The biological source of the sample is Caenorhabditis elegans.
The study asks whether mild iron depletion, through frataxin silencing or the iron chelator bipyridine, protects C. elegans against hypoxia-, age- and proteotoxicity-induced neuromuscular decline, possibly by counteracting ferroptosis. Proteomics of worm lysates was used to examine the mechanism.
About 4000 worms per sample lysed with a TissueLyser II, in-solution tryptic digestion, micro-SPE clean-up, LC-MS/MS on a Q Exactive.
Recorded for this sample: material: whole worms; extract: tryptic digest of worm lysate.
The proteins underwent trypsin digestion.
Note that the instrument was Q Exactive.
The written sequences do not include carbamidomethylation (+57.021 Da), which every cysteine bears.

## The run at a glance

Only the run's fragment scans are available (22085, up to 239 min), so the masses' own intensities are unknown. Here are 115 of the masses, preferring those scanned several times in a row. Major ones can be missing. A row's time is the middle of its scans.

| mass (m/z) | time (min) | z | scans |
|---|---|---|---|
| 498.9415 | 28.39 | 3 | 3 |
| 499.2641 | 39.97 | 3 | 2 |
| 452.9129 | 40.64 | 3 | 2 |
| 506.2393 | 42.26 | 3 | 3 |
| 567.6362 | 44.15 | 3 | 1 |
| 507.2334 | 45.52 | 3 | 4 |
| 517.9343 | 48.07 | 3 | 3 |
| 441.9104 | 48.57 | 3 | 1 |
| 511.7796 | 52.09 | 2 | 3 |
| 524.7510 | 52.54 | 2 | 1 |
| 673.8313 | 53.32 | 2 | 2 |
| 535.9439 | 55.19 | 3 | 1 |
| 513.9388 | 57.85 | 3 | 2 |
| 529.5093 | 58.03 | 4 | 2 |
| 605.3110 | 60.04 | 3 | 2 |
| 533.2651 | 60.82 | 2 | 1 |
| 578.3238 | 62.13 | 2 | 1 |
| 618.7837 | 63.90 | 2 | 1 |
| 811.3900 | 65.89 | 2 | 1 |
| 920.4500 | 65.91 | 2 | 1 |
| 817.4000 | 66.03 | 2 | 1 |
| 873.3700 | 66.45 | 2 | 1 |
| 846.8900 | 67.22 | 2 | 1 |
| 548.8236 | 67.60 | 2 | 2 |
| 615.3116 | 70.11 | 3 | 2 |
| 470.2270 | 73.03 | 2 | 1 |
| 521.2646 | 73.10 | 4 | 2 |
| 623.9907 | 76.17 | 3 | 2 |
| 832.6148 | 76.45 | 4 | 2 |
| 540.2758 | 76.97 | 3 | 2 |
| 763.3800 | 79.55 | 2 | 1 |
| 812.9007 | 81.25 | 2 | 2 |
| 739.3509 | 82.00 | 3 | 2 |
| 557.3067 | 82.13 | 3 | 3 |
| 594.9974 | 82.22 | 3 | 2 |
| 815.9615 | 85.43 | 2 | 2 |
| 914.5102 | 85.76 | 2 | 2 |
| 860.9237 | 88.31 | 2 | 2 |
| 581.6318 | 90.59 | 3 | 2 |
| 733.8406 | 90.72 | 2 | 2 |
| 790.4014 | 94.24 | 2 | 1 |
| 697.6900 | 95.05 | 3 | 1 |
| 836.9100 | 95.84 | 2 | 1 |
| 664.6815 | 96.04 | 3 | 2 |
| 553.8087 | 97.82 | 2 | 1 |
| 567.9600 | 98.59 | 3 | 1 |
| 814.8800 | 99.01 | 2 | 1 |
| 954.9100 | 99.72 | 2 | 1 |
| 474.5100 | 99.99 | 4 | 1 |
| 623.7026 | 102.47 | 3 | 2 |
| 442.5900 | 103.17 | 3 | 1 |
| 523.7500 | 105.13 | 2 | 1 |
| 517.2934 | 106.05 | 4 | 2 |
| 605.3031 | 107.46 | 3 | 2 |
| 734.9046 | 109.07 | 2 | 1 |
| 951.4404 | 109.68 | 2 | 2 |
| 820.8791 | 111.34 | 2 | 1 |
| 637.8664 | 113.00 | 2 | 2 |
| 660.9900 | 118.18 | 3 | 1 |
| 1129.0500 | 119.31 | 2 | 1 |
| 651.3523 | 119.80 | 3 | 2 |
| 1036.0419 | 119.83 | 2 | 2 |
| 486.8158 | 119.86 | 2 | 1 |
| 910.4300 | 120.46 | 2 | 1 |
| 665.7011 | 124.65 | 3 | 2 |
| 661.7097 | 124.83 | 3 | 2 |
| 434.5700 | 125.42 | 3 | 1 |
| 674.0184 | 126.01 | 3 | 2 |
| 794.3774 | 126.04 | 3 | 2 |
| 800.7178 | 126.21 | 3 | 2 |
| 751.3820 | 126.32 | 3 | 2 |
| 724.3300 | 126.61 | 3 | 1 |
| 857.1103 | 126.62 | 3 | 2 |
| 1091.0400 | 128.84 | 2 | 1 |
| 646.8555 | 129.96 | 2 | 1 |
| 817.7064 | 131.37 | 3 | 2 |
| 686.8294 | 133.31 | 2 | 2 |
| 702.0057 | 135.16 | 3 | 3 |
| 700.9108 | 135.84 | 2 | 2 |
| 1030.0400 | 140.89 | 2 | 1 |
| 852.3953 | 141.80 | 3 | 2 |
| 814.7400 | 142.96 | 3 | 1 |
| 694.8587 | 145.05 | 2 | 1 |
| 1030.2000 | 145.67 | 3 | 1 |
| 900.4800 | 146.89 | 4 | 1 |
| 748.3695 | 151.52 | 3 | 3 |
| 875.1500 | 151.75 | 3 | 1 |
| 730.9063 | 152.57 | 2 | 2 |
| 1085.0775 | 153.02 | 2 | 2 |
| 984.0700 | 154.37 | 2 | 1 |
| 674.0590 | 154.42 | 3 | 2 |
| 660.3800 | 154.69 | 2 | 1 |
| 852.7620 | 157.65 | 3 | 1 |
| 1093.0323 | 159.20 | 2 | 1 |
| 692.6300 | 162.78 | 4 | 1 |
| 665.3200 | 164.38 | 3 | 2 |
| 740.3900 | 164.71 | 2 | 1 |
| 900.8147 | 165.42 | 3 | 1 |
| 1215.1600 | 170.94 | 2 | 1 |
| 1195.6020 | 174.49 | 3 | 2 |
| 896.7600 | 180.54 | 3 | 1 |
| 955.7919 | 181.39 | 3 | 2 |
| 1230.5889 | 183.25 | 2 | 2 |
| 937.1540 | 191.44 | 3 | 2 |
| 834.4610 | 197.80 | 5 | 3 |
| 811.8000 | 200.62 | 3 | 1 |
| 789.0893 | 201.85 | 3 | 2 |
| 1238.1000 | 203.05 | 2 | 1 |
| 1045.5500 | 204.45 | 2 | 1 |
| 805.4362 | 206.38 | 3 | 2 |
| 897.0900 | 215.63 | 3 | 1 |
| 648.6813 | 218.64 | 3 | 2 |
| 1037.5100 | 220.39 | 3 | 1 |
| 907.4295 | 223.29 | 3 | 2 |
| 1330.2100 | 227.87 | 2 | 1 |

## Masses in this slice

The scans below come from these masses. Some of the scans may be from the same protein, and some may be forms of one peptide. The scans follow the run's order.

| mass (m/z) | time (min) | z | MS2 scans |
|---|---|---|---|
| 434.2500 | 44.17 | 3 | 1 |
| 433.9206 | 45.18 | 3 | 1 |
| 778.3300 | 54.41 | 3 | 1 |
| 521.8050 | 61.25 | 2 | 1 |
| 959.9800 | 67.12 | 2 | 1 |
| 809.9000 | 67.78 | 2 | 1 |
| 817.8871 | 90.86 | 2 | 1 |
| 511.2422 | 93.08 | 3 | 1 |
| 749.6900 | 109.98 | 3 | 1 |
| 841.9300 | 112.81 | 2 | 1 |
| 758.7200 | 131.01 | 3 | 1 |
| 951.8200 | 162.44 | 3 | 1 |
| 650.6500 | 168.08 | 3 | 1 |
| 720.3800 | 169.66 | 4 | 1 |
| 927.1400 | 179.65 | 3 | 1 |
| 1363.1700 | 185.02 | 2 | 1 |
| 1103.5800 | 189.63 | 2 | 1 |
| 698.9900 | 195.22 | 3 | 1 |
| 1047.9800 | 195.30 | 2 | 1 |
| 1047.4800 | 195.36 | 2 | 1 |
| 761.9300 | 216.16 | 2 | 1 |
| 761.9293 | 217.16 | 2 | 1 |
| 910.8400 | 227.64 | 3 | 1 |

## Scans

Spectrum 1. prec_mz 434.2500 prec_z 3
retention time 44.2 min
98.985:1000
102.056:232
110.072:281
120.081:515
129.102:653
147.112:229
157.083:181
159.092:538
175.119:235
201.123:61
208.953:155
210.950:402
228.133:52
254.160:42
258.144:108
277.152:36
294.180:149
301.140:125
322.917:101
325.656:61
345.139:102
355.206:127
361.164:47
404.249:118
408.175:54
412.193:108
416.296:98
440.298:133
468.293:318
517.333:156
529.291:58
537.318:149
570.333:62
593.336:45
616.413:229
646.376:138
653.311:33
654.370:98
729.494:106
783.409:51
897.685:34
Fragment annotation: 147.112: y1 +K | 404.249: y3 +KE | 517.333: y4 +I | 646.376: y5 +E | 254.160: b2 +RP | 355.206: b3 +T | 468.293: b4 +L | 654.370: b5 +W | 783.409: b6 +E | 129.102: y1-H2O | 258.144: y2-H2O | 440.298: a4 | 102.056: E immonium | 159.092: W immonium
Best match: RPTLWEIKEK at M+1 - almost certain

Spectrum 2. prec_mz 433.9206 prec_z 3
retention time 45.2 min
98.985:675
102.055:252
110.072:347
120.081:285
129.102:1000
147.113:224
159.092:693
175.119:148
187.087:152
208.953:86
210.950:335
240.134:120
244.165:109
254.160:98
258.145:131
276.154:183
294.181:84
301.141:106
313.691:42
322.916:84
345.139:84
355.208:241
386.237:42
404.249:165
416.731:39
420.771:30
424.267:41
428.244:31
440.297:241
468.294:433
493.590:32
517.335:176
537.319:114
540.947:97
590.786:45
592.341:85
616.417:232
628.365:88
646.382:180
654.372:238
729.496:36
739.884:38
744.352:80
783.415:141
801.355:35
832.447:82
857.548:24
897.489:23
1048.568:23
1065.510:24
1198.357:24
Fragment annotation: 147.113: y1 +K | 276.154: y2 +E | 404.249: y3 +K | 517.335: y4 +I | 646.382: y5 +E | 832.447: y6 +W | 416.731: y6^2 | 254.160: b2 +RP | 355.208: b3 +T | 468.294: b4 +L | 654.372: b5 +W | 783.415: b6 +E | 129.102: y1-H2O | 258.145: y2-H2O | 386.237: y3-H2O | 628.365: y5-H2O | 440.297: a4 | 428.244: parent-NH3^3 | 102.055: E immonium | 159.092: W immonium
Best match: RPTLWEIKEK - almost certain

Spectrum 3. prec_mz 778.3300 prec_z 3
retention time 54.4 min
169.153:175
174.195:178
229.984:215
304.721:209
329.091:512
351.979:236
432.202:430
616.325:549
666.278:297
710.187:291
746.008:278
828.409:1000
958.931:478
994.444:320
Fragment annotation: 432.202: y3 +PCR | 616.325: y5 +AL | 828.409: y7 +PD | 329.091: b3-H2O
Best match: ECGAGDSNDDLEKNPDALPCR - about even

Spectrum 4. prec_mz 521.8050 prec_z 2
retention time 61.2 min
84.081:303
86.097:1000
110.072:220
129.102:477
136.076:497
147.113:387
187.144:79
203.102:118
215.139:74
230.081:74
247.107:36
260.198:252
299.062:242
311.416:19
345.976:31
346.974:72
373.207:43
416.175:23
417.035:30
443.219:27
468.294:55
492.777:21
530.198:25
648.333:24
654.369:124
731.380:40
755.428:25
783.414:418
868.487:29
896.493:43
Compared with scan 2, the neutral mass is about 257.14 Da lighter. Recurring here: that scan's b4, b5, b6 and y1. Shifted by that mass: that scan's y4 to 260.198 (y2 here).
Fragment annotation: 147.113: y1 +K | 260.198: y2 +I | 468.294: b4 | 654.369: b5 +W | 783.414: b6 +E | 896.493: b7 +I | 129.102: y1-H2O | 868.487: y7-H2O | 187.144: internal TL-CO | 215.139: internal TL | 84.081: K-NH3 immonium | 86.097: L/I immonium
Best match: RPTLWEIK - highly likely

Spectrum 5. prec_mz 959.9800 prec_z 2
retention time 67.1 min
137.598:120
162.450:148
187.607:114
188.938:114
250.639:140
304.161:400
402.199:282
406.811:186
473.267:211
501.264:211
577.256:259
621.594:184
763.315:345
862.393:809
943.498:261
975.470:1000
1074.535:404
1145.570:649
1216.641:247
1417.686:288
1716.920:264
Fragment annotation: 304.161: y2 +ER | 577.256: y5 +SAD | 763.315: y7 +AD | 862.393: y8 +V | 975.470: y9 +I | 1074.535: y10 +V | 1145.570: y11 +A | 1216.641: y12 +A | 1417.686: y14 +SN | 402.199: b4 | 501.264: b5 +V | 943.498: b10 | 473.267: a5
Best match: TGKDVSNAAVIVADSADER at M+1 - almost certain

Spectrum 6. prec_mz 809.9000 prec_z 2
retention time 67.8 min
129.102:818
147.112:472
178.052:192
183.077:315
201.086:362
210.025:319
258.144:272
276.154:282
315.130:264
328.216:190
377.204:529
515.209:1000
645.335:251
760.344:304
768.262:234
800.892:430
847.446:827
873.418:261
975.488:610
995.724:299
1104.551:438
Fragment annotation: 147.112: y1 +K | 276.154: y2 +E | 377.204: y3 +T | 847.446: y7 | 645.335: y11^2 | 201.086: b2 +(+42.01)-SA | 515.209: b5 +ENA | 129.102: y1-H2O | 258.144: y2-H2O | 183.077: b2-H2O | 800.892: parent-H2O^2 | 315.130: internal AEN
Best match: (+42.01)-SAENAEKVEEITEK - highly likely

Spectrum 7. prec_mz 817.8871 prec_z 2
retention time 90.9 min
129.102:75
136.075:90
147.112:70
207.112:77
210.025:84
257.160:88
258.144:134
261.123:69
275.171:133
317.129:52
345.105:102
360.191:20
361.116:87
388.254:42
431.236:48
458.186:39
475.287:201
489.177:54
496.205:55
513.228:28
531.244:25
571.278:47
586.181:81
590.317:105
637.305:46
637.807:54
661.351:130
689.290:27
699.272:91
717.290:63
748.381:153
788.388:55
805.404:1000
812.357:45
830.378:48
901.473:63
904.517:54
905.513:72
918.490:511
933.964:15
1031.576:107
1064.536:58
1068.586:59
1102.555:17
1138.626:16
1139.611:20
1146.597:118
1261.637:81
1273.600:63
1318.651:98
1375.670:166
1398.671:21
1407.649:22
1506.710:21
Fragment annotation: 147.112: y1 +K | 275.171: y2 +Q | 388.254: y3 +I | 475.287: y4 +S | 590.317: y5 +D | 661.351: y6 +A | 748.381: y7 +S | 805.404: y8 +G | 918.490: y9 +L | 1031.576: y10 +L | 1146.597: y11 +D | 1261.637: y12 +D | 1318.651: y13 +G | 1375.670: y14 +G | 1506.710: y15 +M | 317.129: b4 | 489.177: b6 +GD | 717.290: b8 +DL | 830.378: b9 +L | 129.102: y1-H2O | 257.160: y2-H2O | 258.144: y2-NH3 | 788.388: y8-NH3 | 901.473: y9-NH3 | 699.272: b8-H2O | 812.357: b9-H2O | 689.290: a8 | 345.105: internal GGDD | 361.116: internal MGGD
Best match: GAMGGDDLLGSADSIQK - almost certain

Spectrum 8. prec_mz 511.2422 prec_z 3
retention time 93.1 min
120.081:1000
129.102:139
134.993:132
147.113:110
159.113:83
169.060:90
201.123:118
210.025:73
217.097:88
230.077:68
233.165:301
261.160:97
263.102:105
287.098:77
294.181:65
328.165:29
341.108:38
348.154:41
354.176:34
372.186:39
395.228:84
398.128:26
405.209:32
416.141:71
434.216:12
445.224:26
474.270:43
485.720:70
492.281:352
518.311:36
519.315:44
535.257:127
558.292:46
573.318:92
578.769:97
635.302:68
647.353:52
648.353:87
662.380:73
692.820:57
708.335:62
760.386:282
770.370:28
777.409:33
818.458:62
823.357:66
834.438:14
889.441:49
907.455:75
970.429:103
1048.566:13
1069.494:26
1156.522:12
Fragment annotation: 147.113: y1 +K | 708.335: y6 | 823.357: y7 +D | 970.429: y8 +F | 485.720: y8^2 | 1069.494: y9 +V | 535.257: y9^2 | 1156.522: y10 +S | 578.769: y10^2 | 635.302: y11^2 +L | 692.820: y12^2 +D | 263.102: b2 +FD | 129.102: y1-H2O | 120.081: F immonium
Best match: FDLSVFDKGCSEK - almost certain
Looks chimeric with: LFTTYFTK, 2+, precursor 510.77. Ions: 261.160: b2 | 395.228: y3 | 558.292: y4 | 760.386: y6 | 907.455: y7

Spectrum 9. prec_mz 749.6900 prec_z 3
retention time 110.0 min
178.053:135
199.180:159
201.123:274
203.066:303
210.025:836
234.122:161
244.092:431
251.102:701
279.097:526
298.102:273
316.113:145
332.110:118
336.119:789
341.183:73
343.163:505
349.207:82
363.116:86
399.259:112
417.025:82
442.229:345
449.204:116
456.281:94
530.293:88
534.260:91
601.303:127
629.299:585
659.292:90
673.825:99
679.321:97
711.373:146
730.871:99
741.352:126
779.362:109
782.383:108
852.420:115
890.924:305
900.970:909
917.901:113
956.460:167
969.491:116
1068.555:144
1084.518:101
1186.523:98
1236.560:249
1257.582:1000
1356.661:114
Fragment annotation: none made
Best match: no peptide assigned

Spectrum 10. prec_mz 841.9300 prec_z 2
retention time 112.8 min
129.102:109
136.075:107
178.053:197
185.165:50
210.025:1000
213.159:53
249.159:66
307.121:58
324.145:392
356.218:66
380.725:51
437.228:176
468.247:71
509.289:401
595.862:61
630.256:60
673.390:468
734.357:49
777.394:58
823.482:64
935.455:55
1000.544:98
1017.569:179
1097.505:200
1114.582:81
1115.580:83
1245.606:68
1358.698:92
Fragment annotation: 673.390: y7 | 1000.544: y10 +PMV | 1114.582: y11 +N | 1358.698: y13 +LM | 324.145: b2 +WH | 437.228: b3 +L | 129.102: y1-H2O | 1115.580: y11 M+1
Best match: WHLMNPMVPGLTGTK at M+1 - highly likely

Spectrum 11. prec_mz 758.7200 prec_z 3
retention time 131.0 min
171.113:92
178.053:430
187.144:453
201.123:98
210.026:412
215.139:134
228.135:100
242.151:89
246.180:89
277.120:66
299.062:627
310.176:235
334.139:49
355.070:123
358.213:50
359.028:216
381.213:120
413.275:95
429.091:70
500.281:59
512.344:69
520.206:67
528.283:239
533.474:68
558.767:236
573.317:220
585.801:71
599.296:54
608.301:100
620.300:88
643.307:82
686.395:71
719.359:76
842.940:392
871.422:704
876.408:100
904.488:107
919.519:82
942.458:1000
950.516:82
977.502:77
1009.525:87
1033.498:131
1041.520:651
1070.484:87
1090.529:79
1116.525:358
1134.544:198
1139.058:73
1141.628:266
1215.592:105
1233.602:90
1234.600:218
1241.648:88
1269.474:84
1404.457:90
Fragment annotation: 310.176: y2 +YK | 381.213: y3 +A | 528.283: y4 +F | 643.307: y5 +D | 871.422: y7 +LD | 942.458: y8 +A | 1041.520: y9 +V | 1241.648: y11 +TV | 1033.498: b11 | 1134.544: b12 +T | 1233.602: b13 +V | 842.940: y15-H2O^2 | 1116.525: b12-H2O | 558.767: b12-H2O^2 | 1215.592: b13-H2O | 608.301: b13-H2O^2 | 171.113: internal LG | 201.123: internal SL | 228.135: internal LGG | 277.120: internal FE | 334.139: internal DFA
Best match: GAEGSLGGKFETVVALDDFAYK - highly likely

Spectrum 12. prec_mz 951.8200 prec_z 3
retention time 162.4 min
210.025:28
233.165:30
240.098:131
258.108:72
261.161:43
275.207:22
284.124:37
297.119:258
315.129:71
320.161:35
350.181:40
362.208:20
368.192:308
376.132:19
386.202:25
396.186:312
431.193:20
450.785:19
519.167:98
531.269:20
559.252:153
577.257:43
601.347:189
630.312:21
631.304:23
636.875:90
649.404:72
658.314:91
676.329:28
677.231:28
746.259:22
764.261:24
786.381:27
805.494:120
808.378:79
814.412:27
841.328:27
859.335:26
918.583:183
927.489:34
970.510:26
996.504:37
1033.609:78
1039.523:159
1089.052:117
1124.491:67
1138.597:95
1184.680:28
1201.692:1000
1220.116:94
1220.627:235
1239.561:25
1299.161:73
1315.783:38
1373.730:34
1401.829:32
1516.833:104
Fragment annotation: 275.207: y2 +KK | 649.404: y5 +NFL | 805.494: y7 +GV | 918.583: y8 +L | 1033.609: y9 +D | 1201.692: y11 +PA | 601.347: y11^2 | 1401.829: y13 +SI | 1516.833: y14 +D | 1039.523: y19^2 | 1089.052: y20^2 +V | 1138.597: y21^2 +V | 1220.116: y22^2 +Y | 258.108: b2 +EQ | 315.129: b3 +G | 577.257: b5 +VY | 676.329: b6 +V | 1184.680: y11-NH3 | 240.098: b2-H2O | 297.119: b3-H2O | 396.186: b4-H2O | 559.252: b5-H2O | 658.314: b6-H2O | 233.165: internal FL-CO | 261.161: internal FL | 284.124: internal PAD | 320.161: internal GVY | 362.208: internal VYV | 519.167: internal CGWD | 1220.627: y22^2 M+1
Best match: EQGVYVVSACGWDSIPADLGVNFLKK at M+1 - almost certain

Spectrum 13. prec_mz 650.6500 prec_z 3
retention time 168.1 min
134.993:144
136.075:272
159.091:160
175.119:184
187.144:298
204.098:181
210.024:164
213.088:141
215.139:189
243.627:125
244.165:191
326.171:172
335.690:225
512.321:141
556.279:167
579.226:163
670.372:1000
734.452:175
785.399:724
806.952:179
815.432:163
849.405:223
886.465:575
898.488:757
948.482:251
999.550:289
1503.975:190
Fragment annotation: 244.165: y2 +PK | 670.372: y6 | 335.690: y6^2 | 785.399: y7 +D | 898.488: y8 +L | 579.226: b5 | 213.088: internal PD | 326.171: internal IPD
Best match: MSCSIPDFLLDPLDTPK at M+1 - highly likely

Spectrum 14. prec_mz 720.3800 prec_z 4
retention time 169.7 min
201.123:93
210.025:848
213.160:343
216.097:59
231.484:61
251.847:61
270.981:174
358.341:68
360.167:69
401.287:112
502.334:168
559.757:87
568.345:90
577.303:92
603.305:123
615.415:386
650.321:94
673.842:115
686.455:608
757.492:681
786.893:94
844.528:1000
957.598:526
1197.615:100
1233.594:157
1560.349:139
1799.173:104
Fragment annotation: 401.287: y3 +LIR | 502.334: y4 +T | 615.415: y5 +L | 686.455: y6 +A | 757.492: y7 +A | 844.528: y8 +S | 213.160: b2 +VL | 1233.594: b12 | 673.842: b13^2 +I | 201.123: internal LS
Best match: VLATCKGPDAGYIATSGCVLSAALTLIR - highly likely

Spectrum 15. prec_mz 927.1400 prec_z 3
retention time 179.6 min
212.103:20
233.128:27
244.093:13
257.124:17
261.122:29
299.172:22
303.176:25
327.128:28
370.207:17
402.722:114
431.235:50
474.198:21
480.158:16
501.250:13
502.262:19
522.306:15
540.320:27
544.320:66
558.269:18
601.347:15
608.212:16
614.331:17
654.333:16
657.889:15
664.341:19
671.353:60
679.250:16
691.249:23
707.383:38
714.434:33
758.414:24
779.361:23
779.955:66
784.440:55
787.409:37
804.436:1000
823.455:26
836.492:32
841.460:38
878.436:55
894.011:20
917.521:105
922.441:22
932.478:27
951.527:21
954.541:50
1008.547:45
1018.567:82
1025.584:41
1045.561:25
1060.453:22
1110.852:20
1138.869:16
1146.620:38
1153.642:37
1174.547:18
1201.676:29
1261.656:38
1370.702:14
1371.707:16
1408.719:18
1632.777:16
Fragment annotation: none made
Best match: no peptide assigned

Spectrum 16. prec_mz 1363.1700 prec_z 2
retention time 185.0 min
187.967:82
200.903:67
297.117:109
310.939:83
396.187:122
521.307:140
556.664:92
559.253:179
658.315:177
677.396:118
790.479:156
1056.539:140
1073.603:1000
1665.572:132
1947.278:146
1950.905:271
Fragment annotation: 521.307: y4 | 677.396: y6 +GV | 790.479: y7 +L | 1073.603: y10 +PAD | 297.117: b3-H2O | 396.187: b4-H2O | 559.253: b5-H2O | 658.315: b6-H2O
Best match: EQGVYVVSACGWDSIPADLGVNFLK at M+1 - about even

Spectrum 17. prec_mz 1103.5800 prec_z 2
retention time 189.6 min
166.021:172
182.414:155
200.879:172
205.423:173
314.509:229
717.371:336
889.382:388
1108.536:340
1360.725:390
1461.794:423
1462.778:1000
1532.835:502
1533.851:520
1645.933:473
Fragment annotation: 1461.794: y14 | 1532.835: y15 +A | 1645.933: y16 +I | 1533.851: y15 M+1
Best match: GPDAGYIATSGCVLSAALTLIR - about even

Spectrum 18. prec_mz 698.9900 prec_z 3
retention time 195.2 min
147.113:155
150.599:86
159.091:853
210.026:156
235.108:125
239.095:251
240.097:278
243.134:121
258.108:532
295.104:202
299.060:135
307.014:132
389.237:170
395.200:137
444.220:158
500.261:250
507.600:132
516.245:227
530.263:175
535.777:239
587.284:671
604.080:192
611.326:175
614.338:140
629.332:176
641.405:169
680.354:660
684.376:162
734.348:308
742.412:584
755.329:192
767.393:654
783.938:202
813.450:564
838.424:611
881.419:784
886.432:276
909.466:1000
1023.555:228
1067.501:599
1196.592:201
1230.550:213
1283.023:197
Fragment annotation: 147.113: y1 +K | 530.263: y4 +YGY | 587.284: y5 +G | 734.348: y6 +F | 881.419: y7 +F | 1067.501: y8 +W | 1230.550: y9 +Y | 159.091: W immonium
Best match: QMAEASFVYWFFGYGYK at M+1 - highly likely

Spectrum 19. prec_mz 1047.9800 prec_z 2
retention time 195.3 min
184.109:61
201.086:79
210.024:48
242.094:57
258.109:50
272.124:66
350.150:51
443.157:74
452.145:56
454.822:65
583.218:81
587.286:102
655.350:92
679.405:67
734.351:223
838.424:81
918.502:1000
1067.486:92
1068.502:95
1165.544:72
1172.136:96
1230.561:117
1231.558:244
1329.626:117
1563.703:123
Fragment annotation: 587.286: y5 | 734.351: y6 +F | 1067.486: y8 +WF | 1230.561: y9 +Y | 1329.626: y10 +V | 1563.703: y12 +SF | 242.094: b2-H2O | 443.157: b4-NH3 | 272.124: internal AEA | 1231.558: y9 M+1
Best match: QMAEASFVYWFFGYGYK at M+1 - highly likely

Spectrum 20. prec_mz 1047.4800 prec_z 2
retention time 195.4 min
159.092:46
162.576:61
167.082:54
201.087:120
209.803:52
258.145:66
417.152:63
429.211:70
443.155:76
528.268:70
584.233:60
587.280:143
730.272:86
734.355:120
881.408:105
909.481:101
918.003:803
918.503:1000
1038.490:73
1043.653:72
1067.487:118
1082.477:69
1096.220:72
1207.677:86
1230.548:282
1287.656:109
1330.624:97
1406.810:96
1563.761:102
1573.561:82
Fragment annotation: 587.280: y5 | 734.355: y6 +F | 881.408: y7 +F | 1067.487: y8 +W | 1230.548: y9 +Y | 1563.761: y12 +SFV | 443.155: b4-NH3 | 1038.490: parent-H2O^2 | 159.092: W immonium
Best match: QMAEASFVYWFFGYGYK - highly likely

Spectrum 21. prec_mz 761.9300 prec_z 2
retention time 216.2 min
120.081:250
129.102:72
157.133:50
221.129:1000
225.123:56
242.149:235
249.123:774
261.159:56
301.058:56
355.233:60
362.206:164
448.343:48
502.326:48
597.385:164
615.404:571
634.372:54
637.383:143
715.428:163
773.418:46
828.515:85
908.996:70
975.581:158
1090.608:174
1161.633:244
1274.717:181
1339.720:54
Fragment annotation: 502.326: y4 | 715.428: y6 +VN | 828.515: y7 +L | 975.581: y8 +F | 1090.608: y9 +D | 1161.633: y10 +A | 1274.717: y11 +L | 249.123: b2 +TF | 362.206: b3 +L | 129.102: y1-H2O | 221.129: a2 | 261.159: internal FL | 120.081: F immonium
Best match: TFLADFLVNLLEK - almost certain

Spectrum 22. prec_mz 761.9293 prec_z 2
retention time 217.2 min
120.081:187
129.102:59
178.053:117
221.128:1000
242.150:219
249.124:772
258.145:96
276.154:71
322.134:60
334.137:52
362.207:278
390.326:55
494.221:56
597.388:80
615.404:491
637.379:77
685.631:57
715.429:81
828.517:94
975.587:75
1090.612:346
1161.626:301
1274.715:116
The same precursor as scan 21. Recurring here: scan 21's b2, b3, y6, y7, y8, y9 and y11.
Fragment annotation: 276.154: y2 +EK | 715.429: y6 | 828.517: y7 +L | 975.587: y8 +F | 1090.612: y9 +D | 1274.715: y11 +LA | 249.124: b2 +TF | 362.207: b3 +L | 129.102: y1-H2O | 258.145: y2-H2O | 221.128: a2 | 334.137: internal ADF | 120.081: F immonium
Best match: TFLADFLVNLLEK - almost certain

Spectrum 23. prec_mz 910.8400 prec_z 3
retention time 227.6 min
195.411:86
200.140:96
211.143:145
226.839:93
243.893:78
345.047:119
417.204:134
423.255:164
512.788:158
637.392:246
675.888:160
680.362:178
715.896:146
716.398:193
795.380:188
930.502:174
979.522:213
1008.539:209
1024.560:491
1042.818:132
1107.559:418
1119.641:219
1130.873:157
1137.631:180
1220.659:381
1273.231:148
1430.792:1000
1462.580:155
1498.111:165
Fragment annotation: 423.255: y3 +YLK | 680.362: y5 +EQ | 795.380: y6 +D | 979.522: y8 +AL | 1107.559: y9 +Q | 1220.659: y10 +L | 1430.792: y12 +PL | 715.896: y12^2 | 1024.560: b10 | 1137.631: b11 +L | 930.502: y16-NH3^2 | 1119.641: b11-H2O | 200.140: a2 | 211.143: internal PL | 716.398: y12^2 M+1
Best match: QVESPLLSGLLYPLLQALDEQYLK - highly likely

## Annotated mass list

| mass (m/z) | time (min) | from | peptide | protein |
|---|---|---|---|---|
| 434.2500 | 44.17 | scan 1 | RPTLWEIKEK at M+1 | ldp-1 |
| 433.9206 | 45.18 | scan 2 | RPTLWEIKEK | ldp-1 |
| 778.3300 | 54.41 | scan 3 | ECGAGDSNDDLEKNPDALPCR (uncertain) | nkb-1, if the peptide is right |
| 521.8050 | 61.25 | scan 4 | RPTLWEIK | ldp-1 |
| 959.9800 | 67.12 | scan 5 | TGKDVSNAAVIVADSADER at M+1 | ldp-1 |
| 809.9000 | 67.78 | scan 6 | (+42.01)-SAENAEKVEEITEK | yars-1 |
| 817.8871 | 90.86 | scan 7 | GAMGGDDLLGSADSIQK | grd-5 |
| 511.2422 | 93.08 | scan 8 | FDLSVFDKGCSEK | nkb-1 |
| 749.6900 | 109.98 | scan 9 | unknown | - |
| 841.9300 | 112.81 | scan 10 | WHLMNPMVPGLTGTK at M+1 | yars-1 |
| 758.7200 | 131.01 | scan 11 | GAEGSLGGKFETVVALDDFAYK | grd-5 |
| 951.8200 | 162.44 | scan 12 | EQGVYVVSACGWDSIPADLGVNFLKK at M+1 | ldp-1 |
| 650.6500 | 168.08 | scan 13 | MSCSIPDFLLDPLDTPK at M+1 | yars-1 |
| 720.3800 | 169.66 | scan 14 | VLATCKGPDAGYIATSGCVLSAALTLIR | ldp-1 |
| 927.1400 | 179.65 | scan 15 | unknown | - |
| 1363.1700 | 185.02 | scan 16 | EQGVYVVSACGWDSIPADLGVNFLK at M+1 (uncertain) | ldp-1, if the peptide is right |
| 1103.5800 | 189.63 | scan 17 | GPDAGYIATSGCVLSAALTLIR (uncertain) | ldp-1, if the peptide is right |
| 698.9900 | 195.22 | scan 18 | QMAEASFVYWFFGYGYK at M+1 | ldp-1 |
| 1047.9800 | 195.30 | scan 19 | QMAEASFVYWFFGYGYK at M+1 | ldp-1 |
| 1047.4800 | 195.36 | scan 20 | QMAEASFVYWFFGYGYK | ldp-1 |
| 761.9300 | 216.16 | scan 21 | TFLADFLVNLLEK | yars-1 |
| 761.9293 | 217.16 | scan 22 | TFLADFLVNLLEK | yars-1 |
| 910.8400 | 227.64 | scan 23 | QVESPLLSGLLYPLLQALDEQYLK | yars-1 |

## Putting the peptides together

- Scans 1, 2, 4, 5, 12, 14, 18, 19 and 20: 6 peptides of Lipid droplet localized protein (ldp-1, Q9GZE9). These scans cover residues 55-73, 133-158, 224-233, 324-340 and 357-384 of its 426 residues. Scans 16 and 17 may belong here too.
- Scans 6, 10, 13, 21, 22 and 23: 5 peptides of Tyrosine--tRNA ligase (yars-1, G5ED95). These scans cover residues 2-15, 166-189, 219-233, 316-328 and 587-603 of its 722 residues.
- Scans 7 and 11: 2 peptides of Ground-like domain-containing protein (grd-5, O16462). These scans cover residues 41-79 of its 102 residues.